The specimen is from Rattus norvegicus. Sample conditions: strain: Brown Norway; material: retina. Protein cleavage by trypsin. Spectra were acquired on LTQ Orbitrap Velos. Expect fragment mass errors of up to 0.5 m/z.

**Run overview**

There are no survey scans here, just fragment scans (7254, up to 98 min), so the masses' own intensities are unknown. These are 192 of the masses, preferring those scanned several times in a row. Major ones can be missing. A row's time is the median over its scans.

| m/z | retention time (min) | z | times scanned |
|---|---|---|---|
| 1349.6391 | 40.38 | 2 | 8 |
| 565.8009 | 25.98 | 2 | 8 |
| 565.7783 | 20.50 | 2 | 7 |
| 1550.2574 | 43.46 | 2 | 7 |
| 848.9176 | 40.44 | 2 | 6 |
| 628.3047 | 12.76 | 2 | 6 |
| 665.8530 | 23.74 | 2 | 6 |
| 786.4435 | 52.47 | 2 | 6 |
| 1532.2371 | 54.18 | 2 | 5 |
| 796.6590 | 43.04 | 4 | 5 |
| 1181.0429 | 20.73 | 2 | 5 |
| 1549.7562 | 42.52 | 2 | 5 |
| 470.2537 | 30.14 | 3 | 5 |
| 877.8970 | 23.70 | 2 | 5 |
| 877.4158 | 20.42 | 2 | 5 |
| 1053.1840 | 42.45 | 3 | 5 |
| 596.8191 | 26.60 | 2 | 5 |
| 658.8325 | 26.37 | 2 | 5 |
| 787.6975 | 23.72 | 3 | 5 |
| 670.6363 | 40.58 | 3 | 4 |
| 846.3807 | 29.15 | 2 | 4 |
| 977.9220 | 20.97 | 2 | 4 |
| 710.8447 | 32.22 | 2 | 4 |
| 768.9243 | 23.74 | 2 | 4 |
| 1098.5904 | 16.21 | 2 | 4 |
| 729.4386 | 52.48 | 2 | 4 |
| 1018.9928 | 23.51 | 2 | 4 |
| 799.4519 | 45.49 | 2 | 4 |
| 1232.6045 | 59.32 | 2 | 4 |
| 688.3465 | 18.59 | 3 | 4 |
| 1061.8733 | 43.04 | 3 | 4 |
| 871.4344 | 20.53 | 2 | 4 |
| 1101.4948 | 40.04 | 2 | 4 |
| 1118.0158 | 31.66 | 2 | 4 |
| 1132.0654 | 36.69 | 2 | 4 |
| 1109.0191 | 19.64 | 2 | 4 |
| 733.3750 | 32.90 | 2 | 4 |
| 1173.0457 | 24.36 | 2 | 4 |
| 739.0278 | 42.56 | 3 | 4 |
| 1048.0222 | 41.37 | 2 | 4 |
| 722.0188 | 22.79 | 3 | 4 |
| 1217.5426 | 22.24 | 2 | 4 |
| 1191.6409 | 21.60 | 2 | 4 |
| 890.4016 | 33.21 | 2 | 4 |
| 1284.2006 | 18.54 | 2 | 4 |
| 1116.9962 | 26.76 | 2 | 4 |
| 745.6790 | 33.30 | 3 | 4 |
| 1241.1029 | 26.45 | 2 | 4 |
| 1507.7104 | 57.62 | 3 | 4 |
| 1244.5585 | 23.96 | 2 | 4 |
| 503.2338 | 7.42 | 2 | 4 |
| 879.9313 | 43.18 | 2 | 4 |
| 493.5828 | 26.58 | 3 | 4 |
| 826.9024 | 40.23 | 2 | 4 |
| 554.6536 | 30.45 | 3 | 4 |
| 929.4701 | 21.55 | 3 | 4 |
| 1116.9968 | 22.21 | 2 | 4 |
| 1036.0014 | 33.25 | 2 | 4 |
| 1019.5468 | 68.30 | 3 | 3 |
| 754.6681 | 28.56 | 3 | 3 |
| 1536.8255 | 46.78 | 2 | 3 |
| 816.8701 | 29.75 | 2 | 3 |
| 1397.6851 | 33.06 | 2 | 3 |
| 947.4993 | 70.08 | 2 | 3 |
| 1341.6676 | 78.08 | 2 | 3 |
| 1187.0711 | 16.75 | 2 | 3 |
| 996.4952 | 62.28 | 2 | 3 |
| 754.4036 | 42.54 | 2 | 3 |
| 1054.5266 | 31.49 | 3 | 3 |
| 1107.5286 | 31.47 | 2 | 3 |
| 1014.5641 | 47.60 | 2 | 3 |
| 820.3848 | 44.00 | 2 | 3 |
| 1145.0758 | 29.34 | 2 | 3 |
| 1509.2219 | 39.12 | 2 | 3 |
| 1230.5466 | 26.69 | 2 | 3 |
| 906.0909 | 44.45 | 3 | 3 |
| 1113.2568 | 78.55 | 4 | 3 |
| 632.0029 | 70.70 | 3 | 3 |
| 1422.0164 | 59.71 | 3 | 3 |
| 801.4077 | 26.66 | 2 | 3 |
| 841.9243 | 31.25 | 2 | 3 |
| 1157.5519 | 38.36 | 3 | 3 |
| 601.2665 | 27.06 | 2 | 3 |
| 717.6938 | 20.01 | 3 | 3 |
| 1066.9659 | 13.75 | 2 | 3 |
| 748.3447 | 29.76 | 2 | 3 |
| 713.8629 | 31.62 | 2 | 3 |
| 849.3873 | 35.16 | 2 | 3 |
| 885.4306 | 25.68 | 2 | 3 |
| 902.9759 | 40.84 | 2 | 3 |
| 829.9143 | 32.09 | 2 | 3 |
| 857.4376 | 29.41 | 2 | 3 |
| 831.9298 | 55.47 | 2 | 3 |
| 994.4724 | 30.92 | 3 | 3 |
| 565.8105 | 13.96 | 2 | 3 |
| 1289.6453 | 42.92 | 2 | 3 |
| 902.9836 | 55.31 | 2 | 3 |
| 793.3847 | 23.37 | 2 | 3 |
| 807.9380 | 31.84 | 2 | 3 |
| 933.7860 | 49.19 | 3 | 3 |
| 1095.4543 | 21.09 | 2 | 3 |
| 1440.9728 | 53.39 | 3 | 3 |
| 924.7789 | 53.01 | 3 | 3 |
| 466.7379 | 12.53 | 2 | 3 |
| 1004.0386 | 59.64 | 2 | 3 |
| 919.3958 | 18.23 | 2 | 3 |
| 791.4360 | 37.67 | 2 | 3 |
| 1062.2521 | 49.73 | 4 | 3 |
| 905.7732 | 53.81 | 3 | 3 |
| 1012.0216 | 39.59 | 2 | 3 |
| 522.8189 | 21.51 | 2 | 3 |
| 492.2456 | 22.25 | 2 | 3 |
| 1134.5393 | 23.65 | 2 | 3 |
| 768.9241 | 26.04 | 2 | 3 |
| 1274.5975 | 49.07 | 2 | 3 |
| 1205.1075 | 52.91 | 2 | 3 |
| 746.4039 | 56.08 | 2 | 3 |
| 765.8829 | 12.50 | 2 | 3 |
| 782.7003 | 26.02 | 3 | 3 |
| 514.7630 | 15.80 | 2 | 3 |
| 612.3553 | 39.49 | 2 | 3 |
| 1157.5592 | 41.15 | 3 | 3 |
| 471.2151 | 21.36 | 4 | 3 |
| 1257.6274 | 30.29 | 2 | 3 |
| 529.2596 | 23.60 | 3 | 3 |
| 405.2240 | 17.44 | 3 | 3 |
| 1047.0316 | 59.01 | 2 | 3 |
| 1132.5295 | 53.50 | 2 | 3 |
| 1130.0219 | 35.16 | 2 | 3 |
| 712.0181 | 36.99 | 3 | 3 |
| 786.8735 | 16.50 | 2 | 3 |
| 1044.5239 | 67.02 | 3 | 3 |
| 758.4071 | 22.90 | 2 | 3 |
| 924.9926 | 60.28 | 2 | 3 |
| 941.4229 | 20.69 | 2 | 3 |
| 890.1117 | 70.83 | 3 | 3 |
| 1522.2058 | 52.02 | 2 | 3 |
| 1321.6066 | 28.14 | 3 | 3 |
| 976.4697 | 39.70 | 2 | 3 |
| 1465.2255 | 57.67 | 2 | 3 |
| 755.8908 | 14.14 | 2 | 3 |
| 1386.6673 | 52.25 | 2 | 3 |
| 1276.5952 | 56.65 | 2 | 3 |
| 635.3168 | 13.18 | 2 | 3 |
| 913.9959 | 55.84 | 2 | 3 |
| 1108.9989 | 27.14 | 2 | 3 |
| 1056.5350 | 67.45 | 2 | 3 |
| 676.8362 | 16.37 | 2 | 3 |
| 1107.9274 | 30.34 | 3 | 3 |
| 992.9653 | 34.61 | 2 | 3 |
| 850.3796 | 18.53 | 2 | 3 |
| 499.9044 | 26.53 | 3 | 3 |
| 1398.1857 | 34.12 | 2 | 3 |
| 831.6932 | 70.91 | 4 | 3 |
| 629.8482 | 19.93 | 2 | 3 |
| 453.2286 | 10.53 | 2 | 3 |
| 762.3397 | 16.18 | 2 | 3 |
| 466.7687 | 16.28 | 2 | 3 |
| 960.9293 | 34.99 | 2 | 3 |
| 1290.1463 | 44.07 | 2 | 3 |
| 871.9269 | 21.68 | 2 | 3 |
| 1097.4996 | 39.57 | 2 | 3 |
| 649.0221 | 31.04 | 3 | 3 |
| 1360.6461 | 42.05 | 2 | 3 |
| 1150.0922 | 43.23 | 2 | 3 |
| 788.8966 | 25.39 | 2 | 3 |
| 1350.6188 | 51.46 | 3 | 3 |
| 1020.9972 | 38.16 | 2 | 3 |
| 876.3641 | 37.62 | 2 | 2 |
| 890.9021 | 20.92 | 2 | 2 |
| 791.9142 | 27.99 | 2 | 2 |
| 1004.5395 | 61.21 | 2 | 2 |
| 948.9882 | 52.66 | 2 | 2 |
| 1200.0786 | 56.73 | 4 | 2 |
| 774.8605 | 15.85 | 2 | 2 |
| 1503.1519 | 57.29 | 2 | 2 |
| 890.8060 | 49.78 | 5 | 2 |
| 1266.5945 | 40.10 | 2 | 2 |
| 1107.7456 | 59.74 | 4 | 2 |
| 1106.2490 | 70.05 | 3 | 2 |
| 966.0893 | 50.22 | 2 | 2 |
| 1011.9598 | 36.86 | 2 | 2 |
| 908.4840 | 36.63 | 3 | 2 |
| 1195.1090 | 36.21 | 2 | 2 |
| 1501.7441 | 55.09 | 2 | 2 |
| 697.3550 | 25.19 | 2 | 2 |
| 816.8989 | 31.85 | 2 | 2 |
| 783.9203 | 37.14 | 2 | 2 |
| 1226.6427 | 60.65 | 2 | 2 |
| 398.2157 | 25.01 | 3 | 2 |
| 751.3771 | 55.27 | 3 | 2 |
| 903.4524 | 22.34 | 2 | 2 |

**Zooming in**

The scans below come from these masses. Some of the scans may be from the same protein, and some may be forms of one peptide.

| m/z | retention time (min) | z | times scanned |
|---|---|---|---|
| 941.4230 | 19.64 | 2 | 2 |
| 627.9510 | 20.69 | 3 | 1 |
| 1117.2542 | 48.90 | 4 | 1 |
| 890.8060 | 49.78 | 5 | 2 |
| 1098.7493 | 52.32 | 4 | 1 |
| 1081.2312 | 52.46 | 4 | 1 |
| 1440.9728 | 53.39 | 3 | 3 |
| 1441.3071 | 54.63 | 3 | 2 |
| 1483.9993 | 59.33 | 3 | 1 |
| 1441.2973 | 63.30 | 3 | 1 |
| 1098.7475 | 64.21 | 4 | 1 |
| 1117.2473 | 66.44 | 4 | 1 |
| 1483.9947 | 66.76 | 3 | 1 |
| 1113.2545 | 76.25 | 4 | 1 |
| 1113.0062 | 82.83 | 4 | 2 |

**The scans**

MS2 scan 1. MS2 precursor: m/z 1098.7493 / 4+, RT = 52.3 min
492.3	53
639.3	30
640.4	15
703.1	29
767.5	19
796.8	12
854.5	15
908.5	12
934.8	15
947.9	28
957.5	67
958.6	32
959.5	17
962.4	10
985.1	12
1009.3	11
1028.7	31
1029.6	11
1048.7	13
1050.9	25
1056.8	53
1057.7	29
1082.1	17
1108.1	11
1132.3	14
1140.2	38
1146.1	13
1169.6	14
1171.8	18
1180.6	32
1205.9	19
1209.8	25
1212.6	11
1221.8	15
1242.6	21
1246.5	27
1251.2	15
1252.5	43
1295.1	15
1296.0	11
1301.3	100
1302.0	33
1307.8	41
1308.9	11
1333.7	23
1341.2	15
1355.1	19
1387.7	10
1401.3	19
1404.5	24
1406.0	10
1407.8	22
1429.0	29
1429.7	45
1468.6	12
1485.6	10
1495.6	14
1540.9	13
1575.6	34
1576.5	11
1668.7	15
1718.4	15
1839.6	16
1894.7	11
Fragment matches:
492.3,y(4)
639.3,y(5)
640.4,y(5) iso1
703.1,b(13)²⁺
767.5,y(6)
854.5,y(7)
908.5,b(8)
957.5,y(8)
958.6,y(8) iso1
985.1,y(17)²⁺
1028.7,y(18)²⁺
1050.9,b(30)³⁺
1082.1,b(20)-H2O²⁺
1146.1,b(32)³⁺
1180.6,b(33)³⁺
1212.6,b(23)²⁺ or y(22)-H2O²⁺
1221.8,y(22)²⁺
1242.6,y(10)
1301.3,b(36)³⁺
1307.8,y(24)²⁺
1333.7,b(12)
1355.1,b(25)²⁺
1387.7,b(13)-NH3
1404.5,b(26)²⁺ or b(13)
1429.0,y(26)²⁺
1468.6,b(27)²⁺
1575.6,b(30)²⁺
1668.7,b(31)²⁺
1718.4,b(32)²⁺
Possible identities:
  KGELSDDYPSLQAMGWDGTEVGSFHVQSGAWVCSQFPGYR (99%)

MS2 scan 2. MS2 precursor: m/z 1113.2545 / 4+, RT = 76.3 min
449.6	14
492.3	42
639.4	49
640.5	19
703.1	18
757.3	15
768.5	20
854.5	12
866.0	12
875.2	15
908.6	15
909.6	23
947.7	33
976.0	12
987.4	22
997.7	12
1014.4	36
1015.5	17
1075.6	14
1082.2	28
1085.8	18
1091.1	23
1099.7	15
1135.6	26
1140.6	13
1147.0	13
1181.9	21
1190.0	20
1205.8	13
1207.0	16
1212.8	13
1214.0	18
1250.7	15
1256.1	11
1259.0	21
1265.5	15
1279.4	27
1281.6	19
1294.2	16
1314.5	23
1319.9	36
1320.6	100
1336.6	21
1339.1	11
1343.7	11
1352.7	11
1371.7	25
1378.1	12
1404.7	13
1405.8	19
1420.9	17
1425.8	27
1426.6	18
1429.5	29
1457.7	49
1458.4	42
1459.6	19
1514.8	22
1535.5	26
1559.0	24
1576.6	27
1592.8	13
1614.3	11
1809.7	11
Fragment matches:
492.3,y(4)
639.4,y(5)
640.5,y(5) iso1
703.1,b(13)²⁺
768.5,b(14)²⁺
854.5,y(7)
908.6,b(8)
947.7,b(17)²⁺
976.0,b(18)²⁺
1014.4,y(8)
1015.5,y(8) iso1
1075.6,b(10)-NH3
1091.1,b(20)²⁺
1135.6,y(20)²⁺
1140.6,b(21)²⁺
1212.8,b(23)²⁺
1250.7,y(22)²⁺
1279.4,y(23)²⁺
1281.6,y(10)-H2O
1320.6,b(36)³⁺
1336.6,y(24)²⁺
1352.7,y(11)-H2O or b(37)³⁺
1404.7,b(13)
1429.5,y(25)²⁺
1458.4,y(26)²⁺
1514.8,y(13)
1576.6,b(30)²⁺
1592.8,b(15)
1614.3,y(29)-H2O²⁺
Possible identities:
  KGELSDDYPSLQAMGWDGTEVGSFHVQ[Deamidated]SGAWVC[Carbamidomethyl]SQFPGYR (45%)
  KGELSDDYPSLQAMGWDGTEVGSFHVQSGAWVC[Carbamidomethyl]SQFPGYR as its M+1 isotope (45%)

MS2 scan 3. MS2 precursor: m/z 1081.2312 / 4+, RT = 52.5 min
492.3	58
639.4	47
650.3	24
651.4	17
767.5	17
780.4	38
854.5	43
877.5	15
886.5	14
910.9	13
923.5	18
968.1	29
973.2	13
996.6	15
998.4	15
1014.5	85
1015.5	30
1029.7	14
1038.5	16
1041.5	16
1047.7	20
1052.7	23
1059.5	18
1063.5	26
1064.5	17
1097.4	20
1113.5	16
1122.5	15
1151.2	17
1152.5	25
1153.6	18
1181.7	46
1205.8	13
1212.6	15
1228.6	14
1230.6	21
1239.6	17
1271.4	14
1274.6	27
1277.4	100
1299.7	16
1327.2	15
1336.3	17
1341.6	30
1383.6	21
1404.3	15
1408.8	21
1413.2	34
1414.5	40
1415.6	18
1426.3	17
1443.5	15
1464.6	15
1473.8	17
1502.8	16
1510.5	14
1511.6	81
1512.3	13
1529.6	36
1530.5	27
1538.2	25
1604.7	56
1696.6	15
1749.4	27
Fragment matches:
492.3,y(4)
639.4,y(5)
767.5,y(6)
780.4,b(7)
854.5,y(7)
877.5,b(8)
1014.5,y(8)
1015.5,y(8) iso1
1059.5,b(10)-H2O
1113.5,y(9)
1299.7,y(10)
1327.2,y(24)-H2O²⁺
1336.3,y(24)²⁺
1341.6,y(36)³⁺
1404.3,b(26)²⁺
1464.6,b(14)
1502.8,b(29)-H2O²⁺
1511.6,b(29)²⁺
1604.7,b(30)²⁺
Possible identities:
  GELSDDYPSLQAMGWDGTEVGSFHVQSGAWVC[Carbamidomethyl]SQFPGYR as its M+1 isotope (90%)

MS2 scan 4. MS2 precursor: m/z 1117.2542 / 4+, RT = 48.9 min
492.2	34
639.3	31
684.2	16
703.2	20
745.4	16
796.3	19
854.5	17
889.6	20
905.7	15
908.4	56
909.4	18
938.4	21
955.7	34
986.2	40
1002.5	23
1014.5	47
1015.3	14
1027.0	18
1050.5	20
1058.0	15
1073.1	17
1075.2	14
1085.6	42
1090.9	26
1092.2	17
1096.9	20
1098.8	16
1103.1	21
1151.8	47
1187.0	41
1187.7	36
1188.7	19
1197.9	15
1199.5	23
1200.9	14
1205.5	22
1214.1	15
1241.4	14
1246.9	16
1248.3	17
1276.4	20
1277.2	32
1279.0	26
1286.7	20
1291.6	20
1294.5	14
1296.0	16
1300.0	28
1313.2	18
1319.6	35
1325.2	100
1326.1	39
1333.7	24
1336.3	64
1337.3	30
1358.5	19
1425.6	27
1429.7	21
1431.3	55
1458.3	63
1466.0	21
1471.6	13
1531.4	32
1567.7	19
Fragment matches:
492.2,y(4)
639.3,y(5)
703.2,b(13)²⁺
745.4,b(7)
854.5,y(7)
908.4,b(8)
909.4,b(8) iso1
955.7,b(17)²⁺
1014.5,y(8)
1015.3,y(8) iso1
1085.6,y(19)²⁺
1199.5,y(21)²⁺
1205.5,b(11)
1333.7,b(12)
1336.3,y(24)²⁺
1431.3,b(39)³⁺
1531.4,y(27)²⁺
Possible identities:
  KGELSDDYPSLQAM[Oxidation]GWDGTEVGSFHVQSGAWVC[Carbamidomethyl]SQFPGYR as its M+1 isotope (90%)

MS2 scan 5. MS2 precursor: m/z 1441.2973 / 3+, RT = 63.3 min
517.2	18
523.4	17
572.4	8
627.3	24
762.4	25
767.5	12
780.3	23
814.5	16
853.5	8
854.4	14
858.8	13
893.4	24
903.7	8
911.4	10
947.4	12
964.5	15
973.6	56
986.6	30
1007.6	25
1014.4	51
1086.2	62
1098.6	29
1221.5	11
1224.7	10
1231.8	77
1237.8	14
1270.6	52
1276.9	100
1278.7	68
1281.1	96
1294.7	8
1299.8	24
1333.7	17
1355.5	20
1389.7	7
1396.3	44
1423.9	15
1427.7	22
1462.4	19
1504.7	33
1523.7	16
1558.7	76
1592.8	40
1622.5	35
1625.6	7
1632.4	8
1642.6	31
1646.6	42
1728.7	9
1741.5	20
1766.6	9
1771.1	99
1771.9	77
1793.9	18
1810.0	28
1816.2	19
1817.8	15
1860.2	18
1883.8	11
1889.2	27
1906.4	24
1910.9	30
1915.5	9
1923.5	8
Fragment matches:
762.4,b(7)-H2O
767.5,y(6)
780.3,b(7)
853.5,y(23)³⁺
854.4,y(7)
964.5,b(9)
1014.4,y(8) or y(17)²⁺
1086.2,y(19)²⁺
1276.9,b(12)
1299.8,y(10)
1389.7,b(13)-H2O
1427.7,y(12)
1523.7,y(27)²⁺
1625.6,y(14)-H2O
1910.9,y(34)²⁺
Possible identities:
  GELSDDYPSLQAMGWDGTEVGSFHVQ[Deamidated]SGAWVC[Carbamidomethyl]SQFPGYR (55%)
  GELSDDYPSLQ[Deamidated]AMGWDGTEVGSFHVQSGAWVC[Carbamidomethyl]SQFPGYR (5%)
  GELSDDYPSLQAMGWDGTEVGSFHVQSGAWVC[Carbamidomethyl]SQFPGYR as its M+1 isotope (5%)

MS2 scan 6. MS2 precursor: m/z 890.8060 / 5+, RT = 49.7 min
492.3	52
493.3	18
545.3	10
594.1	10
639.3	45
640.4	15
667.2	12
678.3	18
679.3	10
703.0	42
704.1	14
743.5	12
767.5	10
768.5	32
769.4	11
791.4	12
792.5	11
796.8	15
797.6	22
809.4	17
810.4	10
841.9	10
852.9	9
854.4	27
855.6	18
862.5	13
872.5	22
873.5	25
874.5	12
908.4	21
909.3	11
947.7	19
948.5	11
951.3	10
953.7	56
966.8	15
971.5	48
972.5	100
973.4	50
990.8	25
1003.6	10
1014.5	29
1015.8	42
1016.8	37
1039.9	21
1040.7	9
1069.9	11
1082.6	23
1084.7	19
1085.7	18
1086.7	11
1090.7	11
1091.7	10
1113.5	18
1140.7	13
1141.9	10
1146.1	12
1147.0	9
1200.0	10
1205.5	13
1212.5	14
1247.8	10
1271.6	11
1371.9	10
Fragment matches:
492.3,y(4)
493.3,y(4) iso1
639.3,y(5)
640.4,y(5) iso1
703.0,b(13)²⁺
768.5,b(14)²⁺
854.4,y(7)
855.6,y(7) iso1
908.4,b(8)
909.3,b(8) iso1
972.5,y(26)³⁺
1014.5,y(8)
1015.8,y(27)³⁺
1113.5,y(9)
1140.7,b(21)²⁺
1205.5,b(11)
1212.5,b(23)²⁺
Possible identities:
  KGELSDDYPSLQAMGWDGTEVGSFHVQSGAWVC[Carbamidomethyl]SQFPGYR as its M+1 isotope (90%)

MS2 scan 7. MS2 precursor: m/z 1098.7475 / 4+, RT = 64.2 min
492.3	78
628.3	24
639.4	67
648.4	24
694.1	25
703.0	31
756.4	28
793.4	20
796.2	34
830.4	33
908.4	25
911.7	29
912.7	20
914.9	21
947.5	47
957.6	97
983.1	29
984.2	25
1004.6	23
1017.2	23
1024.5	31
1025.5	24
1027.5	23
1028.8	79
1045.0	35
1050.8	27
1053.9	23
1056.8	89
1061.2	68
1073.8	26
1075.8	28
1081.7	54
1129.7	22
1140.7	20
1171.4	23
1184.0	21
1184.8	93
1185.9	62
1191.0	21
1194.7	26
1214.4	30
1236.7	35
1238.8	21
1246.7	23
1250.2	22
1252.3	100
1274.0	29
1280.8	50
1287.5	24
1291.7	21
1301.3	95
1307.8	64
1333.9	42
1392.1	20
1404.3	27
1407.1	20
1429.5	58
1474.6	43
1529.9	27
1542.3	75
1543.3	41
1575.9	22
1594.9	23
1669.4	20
The same precursor as scan 1, but 12 min later. The peaks in common include that scan's b(13)²⁺, b(36)³⁺, y(4), y(5), y(8), y(18)²⁺, y(24)²⁺ and y(26)²⁺.
Fragment matches:
492.3,y(4)
639.4,y(5)
703.0,b(13)²⁺
908.4,b(8)
911.7,y(16)²⁺
957.6,y(8)
1027.5,b(29)³⁺
1028.8,y(18)²⁺
1056.8,y(9)
1140.7,b(21)²⁺
1171.4,y(21)²⁺
1250.2,y(23)²⁺
1252.3,b(35)³⁺
1301.3,b(36)³⁺
1307.8,y(24)²⁺
1333.9,b(12)
1404.3,b(26)²⁺
1407.1,b(39)³⁺
1429.5,y(26)²⁺
1575.9,b(30)²⁺ or b(15)-NH3
Possible identities:
  KGELSDDYPSLQAMGWDGTEVGSFHVQSGAWVCSQFPGYR (90%)

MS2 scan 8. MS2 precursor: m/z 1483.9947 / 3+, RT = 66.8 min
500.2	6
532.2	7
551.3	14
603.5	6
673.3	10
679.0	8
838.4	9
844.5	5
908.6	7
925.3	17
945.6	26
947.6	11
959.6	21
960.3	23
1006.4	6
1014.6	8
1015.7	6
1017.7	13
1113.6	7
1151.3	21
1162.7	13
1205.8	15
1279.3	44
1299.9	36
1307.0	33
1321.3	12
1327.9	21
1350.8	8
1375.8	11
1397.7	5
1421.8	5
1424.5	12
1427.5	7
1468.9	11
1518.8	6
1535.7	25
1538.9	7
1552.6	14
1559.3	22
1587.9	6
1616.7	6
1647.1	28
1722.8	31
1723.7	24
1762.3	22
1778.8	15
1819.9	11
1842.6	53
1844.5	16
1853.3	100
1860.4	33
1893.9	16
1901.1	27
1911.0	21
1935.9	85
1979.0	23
Fragment matches:
603.5,b(11)²⁺
908.6,b(8)
947.6,b(17)²⁺ or y(25)-H2O³⁺
1014.6,y(8)
1015.7,y(8) iso1
1113.6,y(9)
1205.8,b(11)
1279.3,y(23)²⁺
1299.9,y(10)
1327.9,y(24)-H2O²⁺
1427.5,y(12)
1468.9,b(27)²⁺
1518.8,b(14)-NH3
1535.7,b(14)
1559.3,y(28)²⁺
1722.8,y(31)²⁺
1778.8,b(16)
1842.6,b(34)²⁺
1844.5,y(33)-H2O²⁺
1853.3,y(33)²⁺
1893.9,b(17)
1911.0,y(34)²⁺
Possible identities:
  KGELSDDYPSLQAMGWDGTEVGSFHVQ[Deamidated]SGAWVC[Carbamidomethyl]SQFPGYR (75%)

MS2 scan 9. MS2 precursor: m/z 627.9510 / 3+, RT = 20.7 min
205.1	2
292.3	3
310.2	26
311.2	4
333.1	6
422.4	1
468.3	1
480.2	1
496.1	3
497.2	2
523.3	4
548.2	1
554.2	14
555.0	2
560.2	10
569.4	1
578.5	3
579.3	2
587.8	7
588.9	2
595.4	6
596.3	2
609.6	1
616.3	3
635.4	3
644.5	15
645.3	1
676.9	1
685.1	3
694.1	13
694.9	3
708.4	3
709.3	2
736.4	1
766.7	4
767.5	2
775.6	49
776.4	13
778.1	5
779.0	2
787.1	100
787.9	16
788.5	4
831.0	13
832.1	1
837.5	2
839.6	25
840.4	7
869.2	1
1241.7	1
Fragment matches:
292.3,y(2)-H2O
310.2,y(2)
333.1,b(3)
496.1,b(4)
523.3,y(9)²⁺
554.2,y(14)-H2O³⁺
560.2,y(14)³⁺
587.8,y(10)²⁺
595.4,b(5)
596.3,b(5) iso1
635.4,y(11)-H2O²⁺
644.5,y(11)²⁺
685.1,y(12)-H2O²⁺
694.1,y(12)²⁺
708.4,b(6)
709.3,b(6) iso1
775.6,y(13)²⁺
787.1,b(14)²⁺
839.6,y(14)²⁺
Possible identities:
  GFQYVLESDHHSGDYK (99%)

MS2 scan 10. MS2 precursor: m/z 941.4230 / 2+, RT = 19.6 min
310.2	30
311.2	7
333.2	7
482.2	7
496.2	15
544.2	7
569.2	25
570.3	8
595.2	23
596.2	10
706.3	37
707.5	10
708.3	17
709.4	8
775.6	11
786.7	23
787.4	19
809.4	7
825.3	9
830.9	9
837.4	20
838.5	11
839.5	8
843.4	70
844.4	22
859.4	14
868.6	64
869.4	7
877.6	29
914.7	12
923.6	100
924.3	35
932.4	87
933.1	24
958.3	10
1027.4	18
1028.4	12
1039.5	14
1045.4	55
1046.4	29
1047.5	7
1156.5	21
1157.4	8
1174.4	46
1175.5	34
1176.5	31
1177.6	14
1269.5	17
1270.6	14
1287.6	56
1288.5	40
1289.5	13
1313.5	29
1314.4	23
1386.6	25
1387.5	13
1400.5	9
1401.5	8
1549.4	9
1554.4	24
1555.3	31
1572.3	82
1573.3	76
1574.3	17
The same neutral mass as scan 9, at another charge. Recurring here: scan 9's b(3), b(4), b(5), b(6), y(2) and y(13)²⁺.
Fragment matches:
310.2,y(2)
333.2,b(3)
482.2,y(4)
496.2,b(4)
569.2,y(5)
570.3,y(5) iso1
595.2,b(5)
596.2,b(5) iso1
706.3,y(6)
707.5,y(6) iso1
708.3,b(6)
709.4,b(6) iso1
775.6,y(13)²⁺
809.4,a(7)
825.3,y(7)-H2O
837.4,b(7)
838.5,b(7) iso1
843.4,y(7)
844.4,y(7) iso1
868.6,b(15)²⁺
932.4,prec-H2O²⁺
958.3,y(8)
1027.4,y(9)-H2O
1039.5,b(9)
1045.4,y(9)
1046.4,y(9) iso1
1156.5,y(10)-H2O
1157.4,y(10)-H2O iso1
1174.4,y(10)
1175.5,y(10) iso1
1269.5,y(11)-H2O
1270.6,y(11)-H2O iso1
1287.6,y(11)
1288.5,y(11) iso1
1313.5,b(11)
1314.4,b(11) iso1
1386.6,y(12)
1387.5,y(12) iso1
1400.5,b(12)
1401.5,b(12) iso1
Possible identities:
  GFQYVLESDHHSGDYK (99%)

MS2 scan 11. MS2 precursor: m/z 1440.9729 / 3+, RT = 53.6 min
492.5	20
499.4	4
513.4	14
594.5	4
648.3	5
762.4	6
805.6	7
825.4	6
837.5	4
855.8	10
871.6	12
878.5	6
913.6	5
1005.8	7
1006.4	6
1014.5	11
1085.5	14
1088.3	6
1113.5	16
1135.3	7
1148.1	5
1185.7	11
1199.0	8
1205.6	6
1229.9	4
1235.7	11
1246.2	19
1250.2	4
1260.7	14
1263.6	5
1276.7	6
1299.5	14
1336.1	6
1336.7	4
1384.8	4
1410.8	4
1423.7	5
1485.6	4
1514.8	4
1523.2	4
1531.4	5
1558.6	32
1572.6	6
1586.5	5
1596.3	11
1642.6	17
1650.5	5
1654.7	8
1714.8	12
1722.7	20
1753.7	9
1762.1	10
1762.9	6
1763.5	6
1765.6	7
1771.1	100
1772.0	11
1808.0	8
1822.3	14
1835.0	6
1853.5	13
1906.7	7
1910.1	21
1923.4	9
Fragment matches:
492.5,y(4)
871.6,y(15)²⁺
1014.5,y(8)
1085.5,y(19)²⁺
1113.5,y(9)
1135.3,y(20)²⁺
1205.6,b(11)
1235.7,y(33)³⁺
1250.2,y(22)²⁺
1276.7,b(12)
1299.5,y(10)
1336.1,y(24)²⁺
1523.2,y(27)²⁺
1558.6,y(28)²⁺
1642.6,y(14)
1650.5,b(15)
1654.7,b(31)²⁺
1722.7,y(31)²⁺
1762.1,y(32)-H2O²⁺
1765.6,b(16)
1771.1,y(32)²⁺
1910.1,y(34)²⁺
Possible identities:
  GELSDDYPSLQAMGWDGTEVGSFHVQSGAWVC[Carbamidomethyl]SQFPGYR (90%)

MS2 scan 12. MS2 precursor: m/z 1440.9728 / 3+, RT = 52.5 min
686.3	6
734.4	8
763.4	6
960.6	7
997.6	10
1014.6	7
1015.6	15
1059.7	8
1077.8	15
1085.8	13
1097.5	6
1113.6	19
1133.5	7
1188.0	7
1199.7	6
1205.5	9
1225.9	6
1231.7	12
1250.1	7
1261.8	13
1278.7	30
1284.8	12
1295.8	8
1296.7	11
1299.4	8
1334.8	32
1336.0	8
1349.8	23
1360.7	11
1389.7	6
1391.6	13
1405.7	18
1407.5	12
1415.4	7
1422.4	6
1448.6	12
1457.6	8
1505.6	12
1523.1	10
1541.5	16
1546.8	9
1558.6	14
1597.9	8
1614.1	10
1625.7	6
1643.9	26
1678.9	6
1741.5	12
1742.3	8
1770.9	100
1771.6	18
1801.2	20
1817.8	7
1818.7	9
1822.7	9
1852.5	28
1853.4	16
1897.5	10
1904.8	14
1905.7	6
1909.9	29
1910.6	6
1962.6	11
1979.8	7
The same precursor as scan 11. The peaks in common include that scan's y(9), y(10), y(19)²⁺, y(22)²⁺, y(27)²⁺, y(28)²⁺, y(32)²⁺ and y(34)²⁺.
Fragment matches:
1014.6,y(8)
1059.7,b(10)-H2O
1085.8,y(19)²⁺
1113.6,y(9)
1199.7,y(21)²⁺
1205.5,b(11)
1250.1,y(22)²⁺
1278.7,y(23)²⁺
1299.4,y(10)
1389.7,b(13)-H2O
1407.5,b(13)
1448.6,y(26)-H2O²⁺
1457.6,y(26)²⁺
1523.1,y(27)²⁺
1558.6,y(28)²⁺
1625.7,y(14)-NH3
1770.9,y(32)²⁺
1822.7,b(17)
1910.6,y(34)²⁺
Possible identities:
  GELSDDYPSLQAMGWDGTEVGSFHVQSGAWVC[Carbamidomethyl]SQFPGYR (90%)

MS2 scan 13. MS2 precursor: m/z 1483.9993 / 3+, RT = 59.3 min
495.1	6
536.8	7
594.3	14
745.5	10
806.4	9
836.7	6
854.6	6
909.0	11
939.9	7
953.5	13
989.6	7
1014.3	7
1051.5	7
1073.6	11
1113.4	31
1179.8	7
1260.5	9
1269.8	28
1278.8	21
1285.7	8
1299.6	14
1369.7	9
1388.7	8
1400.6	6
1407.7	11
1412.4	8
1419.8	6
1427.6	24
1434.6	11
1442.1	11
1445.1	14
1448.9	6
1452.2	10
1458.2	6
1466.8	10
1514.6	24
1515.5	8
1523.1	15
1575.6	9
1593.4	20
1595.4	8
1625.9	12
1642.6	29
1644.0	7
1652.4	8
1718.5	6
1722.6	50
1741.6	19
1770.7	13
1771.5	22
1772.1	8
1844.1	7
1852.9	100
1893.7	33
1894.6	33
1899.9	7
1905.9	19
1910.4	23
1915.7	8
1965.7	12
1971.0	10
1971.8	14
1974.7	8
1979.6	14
Fragment matches:
745.5,b(7)
939.9,y(16)²⁺
1014.3,y(8)
1113.4,y(9)
1278.8,y(23)²⁺
1299.6,y(10)
1427.6,y(12)
1514.6,y(13)
1515.5,y(13) iso1
1523.1,y(27)²⁺
1575.6,b(30)²⁺ or b(15)-NH3
1642.6,y(14)
1718.5,b(32)²⁺
1722.6,y(31)²⁺
1741.6,y(15)
1771.5,y(32)²⁺
1852.9,y(33)²⁺
1893.7,b(17)
1894.6,b(17) iso1
1905.9,b(35)²⁺
1910.4,y(34)²⁺
1979.6,b(36)²⁺
Possible identities:
  KGELSDDYPSLQAMGWDGTEVGSFHVQSGAWVC[Carbamidomethyl]SQFPGYR as its M+1 isotope (85%)

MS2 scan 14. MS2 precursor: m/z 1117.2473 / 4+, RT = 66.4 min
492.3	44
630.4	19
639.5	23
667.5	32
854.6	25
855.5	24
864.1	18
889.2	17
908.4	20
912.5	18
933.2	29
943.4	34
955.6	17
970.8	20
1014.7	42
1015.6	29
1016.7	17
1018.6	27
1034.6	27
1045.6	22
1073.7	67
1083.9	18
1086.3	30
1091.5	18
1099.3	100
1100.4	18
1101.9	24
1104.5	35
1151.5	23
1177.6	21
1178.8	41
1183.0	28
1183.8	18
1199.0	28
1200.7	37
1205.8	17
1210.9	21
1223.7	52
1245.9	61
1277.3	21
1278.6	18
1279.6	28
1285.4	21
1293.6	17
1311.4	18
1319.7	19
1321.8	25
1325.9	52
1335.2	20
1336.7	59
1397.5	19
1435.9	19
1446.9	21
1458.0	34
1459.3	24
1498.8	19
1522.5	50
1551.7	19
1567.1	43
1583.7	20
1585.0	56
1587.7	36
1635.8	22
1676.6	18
Compared with scan 1, the neutral mass is about 73.99 Da heavier. Recurring here: that scan's b(8), y(4) and y(5). Shifted by that mass, divided by the ion's charge: scan 1's b(36)³⁺ to 1325.9.
Fragment matches:
492.3,y(4)
630.4,b(6)
639.5,y(5)
667.5,b(12)²⁺
908.4,b(8)
955.6,b(17)²⁺
1034.6,b(19)²⁺
1086.3,y(19)²⁺
1099.3,b(20)²⁺
1151.5,b(32)³⁺
1325.9,b(36)³⁺
1336.7,y(24)²⁺
1446.9,y(39)³⁺
1458.0,y(26)²⁺
1551.7,b(14)
1567.1,y(28)²⁺
1583.7,b(30)²⁺
1676.6,b(31)²⁺
Possible identities:
  KGELSDDYPSLQAM[Oxidation]GWDGTEVGSFHVQSGAWVC[Carbamidomethyl]SQ[Deamidated]FPGYR (60%)
  KGELSDDYPSLQAM[Oxidation]GWDGTEVGSFHVQ[Deamidated]SGAWVC[Carbamidomethyl]SQFPGYR (10%)
  KGELSDDYPSLQAM[Oxidation]GWDGTEVGSFHVQSGAWVC[Carbamidomethyl]SQFPGYR as its M+1 isotope (5%)

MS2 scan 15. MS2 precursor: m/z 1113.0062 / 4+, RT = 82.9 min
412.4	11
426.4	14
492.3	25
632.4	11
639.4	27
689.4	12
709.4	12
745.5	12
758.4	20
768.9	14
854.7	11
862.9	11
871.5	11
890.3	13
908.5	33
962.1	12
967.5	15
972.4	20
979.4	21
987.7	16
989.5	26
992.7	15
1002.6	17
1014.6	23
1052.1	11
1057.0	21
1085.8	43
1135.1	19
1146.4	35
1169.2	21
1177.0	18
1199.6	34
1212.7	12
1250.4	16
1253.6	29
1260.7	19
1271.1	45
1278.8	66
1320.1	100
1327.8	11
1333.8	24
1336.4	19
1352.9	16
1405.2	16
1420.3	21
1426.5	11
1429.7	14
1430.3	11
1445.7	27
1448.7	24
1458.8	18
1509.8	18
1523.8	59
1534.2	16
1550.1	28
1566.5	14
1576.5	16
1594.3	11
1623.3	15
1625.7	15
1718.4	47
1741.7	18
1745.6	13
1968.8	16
Compared with scan 1, this peptide measures about 57.03 Da heavier. Shared peaks include scan 1's b(8), b(12), b(32)²⁺, y(4) and y(5). Shifted by that mass, divided by the ion's charge: scan 1's b(36)³⁺ to 1320.1, y(8) to 1014.6, y(18)²⁺ to 1057.0, y(22)²⁺ to 1250.4, y(24)²⁺ to 1336.4.
Fragment matches:
492.3,y(4)
639.4,y(5)
745.5,b(7)
871.5,y(15)²⁺
908.5,b(8)
972.4,y(26)³⁺
979.4,b(27)³⁺
1014.6,y(8)
1057.0,y(18)²⁺
1085.8,y(19)²⁺
1135.1,y(20)²⁺
1169.2,b(22)²⁺
1199.6,y(21)²⁺ or b(33)³⁺
1212.7,b(23)²⁺
1250.4,y(22)²⁺
1271.1,b(35)³⁺
1278.8,y(23)²⁺
1320.1,b(36)³⁺
1333.8,b(12)
1336.4,y(24)²⁺
1448.7,y(26)-H2O²⁺
1718.4,b(32)²⁺
Possible identities:
  KGELSDDYPSLQAMGWDGTEVGSFHVQSGAWVC[Carbamidomethyl]SQFPGYR (90%)

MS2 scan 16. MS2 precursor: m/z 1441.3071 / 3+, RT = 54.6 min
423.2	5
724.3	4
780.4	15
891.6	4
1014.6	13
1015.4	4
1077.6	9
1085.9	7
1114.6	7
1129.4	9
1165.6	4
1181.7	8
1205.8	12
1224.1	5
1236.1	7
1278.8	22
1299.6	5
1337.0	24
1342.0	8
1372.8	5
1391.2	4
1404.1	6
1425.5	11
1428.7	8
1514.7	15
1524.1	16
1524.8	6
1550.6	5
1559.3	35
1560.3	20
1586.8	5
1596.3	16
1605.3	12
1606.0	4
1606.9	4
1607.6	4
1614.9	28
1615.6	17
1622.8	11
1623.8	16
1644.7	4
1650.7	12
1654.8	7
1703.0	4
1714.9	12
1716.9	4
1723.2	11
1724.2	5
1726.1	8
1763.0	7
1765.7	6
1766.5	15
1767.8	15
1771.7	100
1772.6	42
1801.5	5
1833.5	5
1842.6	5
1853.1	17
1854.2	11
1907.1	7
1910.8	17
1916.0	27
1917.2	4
Compared with scan 11, the neutral mass is about 1.00 Da heavier. Shared peaks include that scan's b(11), b(15), b(31)²⁺, y(8), y(10), y(31)²⁺ and y(33)³⁺.
Fragment matches:
780.4,b(7)
891.6,y(24)³⁺
1014.6,y(8)
1077.6,b(10)
1205.8,b(11)
1236.1,y(33)³⁺
1299.6,y(10)
1337.0,y(24)²⁺
1342.0,y(36)³⁺
1514.7,y(13)
1524.1,y(27)²⁺
1559.3,y(28)²⁺
1596.3,b(30)-H2O²⁺
1605.3,b(30)²⁺
1650.7,b(15)
1654.8,b(31)²⁺
1723.2,y(31)²⁺
1763.0,y(32)-H2O²⁺
1771.7,y(32)²⁺
1833.5,b(34)-H2O²⁺
1842.6,b(34)²⁺
1910.8,y(34)²⁺
1916.0,b(35)²⁺
Possible identities:
  GELSDDYPSLQAMGWDGTEVGSFHVQ[Deamidated]SGAWVC[Carbamidomethyl]SQFPGYR (75%)

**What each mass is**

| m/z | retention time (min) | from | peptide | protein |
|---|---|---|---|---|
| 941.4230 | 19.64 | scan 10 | GFQYVLESDHHSGDYK | Cryba4 |
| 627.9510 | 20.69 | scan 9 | GFQYVLESDHHSGDYK | Cryba4 |
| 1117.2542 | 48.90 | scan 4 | KGELSDDYPSLQAM[Oxidation]GWDGTEVGSFHVQSGAWVC[Carbamidomethyl]SQFPGYR as its M+1 isotope | Cryba4 |
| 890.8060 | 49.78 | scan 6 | KGELSDDYPSLQAMGWDGTEVGSFHVQSGAWVC[Carbamidomethyl]SQFPGYR as its M+1 isotope | Cryba4 |
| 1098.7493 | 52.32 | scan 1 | KGELSDDYPSLQAMGWDGTEVGSFHVQSGAWVCSQFPGYR | Cryba4 |
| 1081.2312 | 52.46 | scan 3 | GELSDDYPSLQAMGWDGTEVGSFHVQSGAWVC[Carbamidomethyl]SQFPGYR as its M+1 isotope | Cryba4 |
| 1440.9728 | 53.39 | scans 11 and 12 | GELSDDYPSLQAMGWDGTEVGSFHVQSGAWVC[Carbamidomethyl]SQFPGYR | Cryba4 |
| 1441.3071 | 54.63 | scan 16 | GELSDDYPSLQAMGWDGTEVGSFHVQ[Deamidated]SGAWVC[Carbamidomethyl]SQFPGYR (uncertain) | Cryba4, if the peptide is right |
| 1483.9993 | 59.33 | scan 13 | KGELSDDYPSLQAMGWDGTEVGSFHVQSGAWVC[Carbamidomethyl]SQFPGYR as its M+1 isotope | Cryba4 |
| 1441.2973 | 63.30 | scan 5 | GELSDDYPSLQAMGWDGTEVGSFHVQ[Deamidated]SGAWVC[Carbamidomethyl]SQFPGYR (uncertain) | Cryba4, if the peptide is right |
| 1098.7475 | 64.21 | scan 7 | KGELSDDYPSLQAMGWDGTEVGSFHVQSGAWVCSQFPGYR | Cryba4 |
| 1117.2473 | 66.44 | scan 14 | KGELSDDYPSLQAM[Oxidation]GWDGTEVGSFHVQSGAWVC[Carbamidomethyl]SQ[Deamidated]FPGYR (uncertain) | Cryba4, if the peptide is right |
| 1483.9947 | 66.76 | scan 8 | KGELSDDYPSLQAMGWDGTEVGSFHVQ[Deamidated]SGAWVC[Carbamidomethyl]SQFPGYR (uncertain) | Cryba4, if the peptide is right |
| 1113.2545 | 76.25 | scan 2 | KGELSDDYPSLQAMGWDGTEVGSFHVQ[Deamidated]SGAWVC[Carbamidomethyl]SQFPGYR (modification uncertain) | Cryba4 |
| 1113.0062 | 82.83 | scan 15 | KGELSDDYPSLQAMGWDGTEVGSFHVQSGAWVC[Carbamidomethyl]SQFPGYR | Cryba4 |

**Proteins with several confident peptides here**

- Scans 1, 2, 3, 4, 6, 7, 9, 10, 11, 12, 13 and 15: 3 peptides of Beta-crystallin A4 (Cryba4, P56374). These scans cover residues 119-174 of its 196 residues. Scans 5, 8, 14 and 16 may belong here too.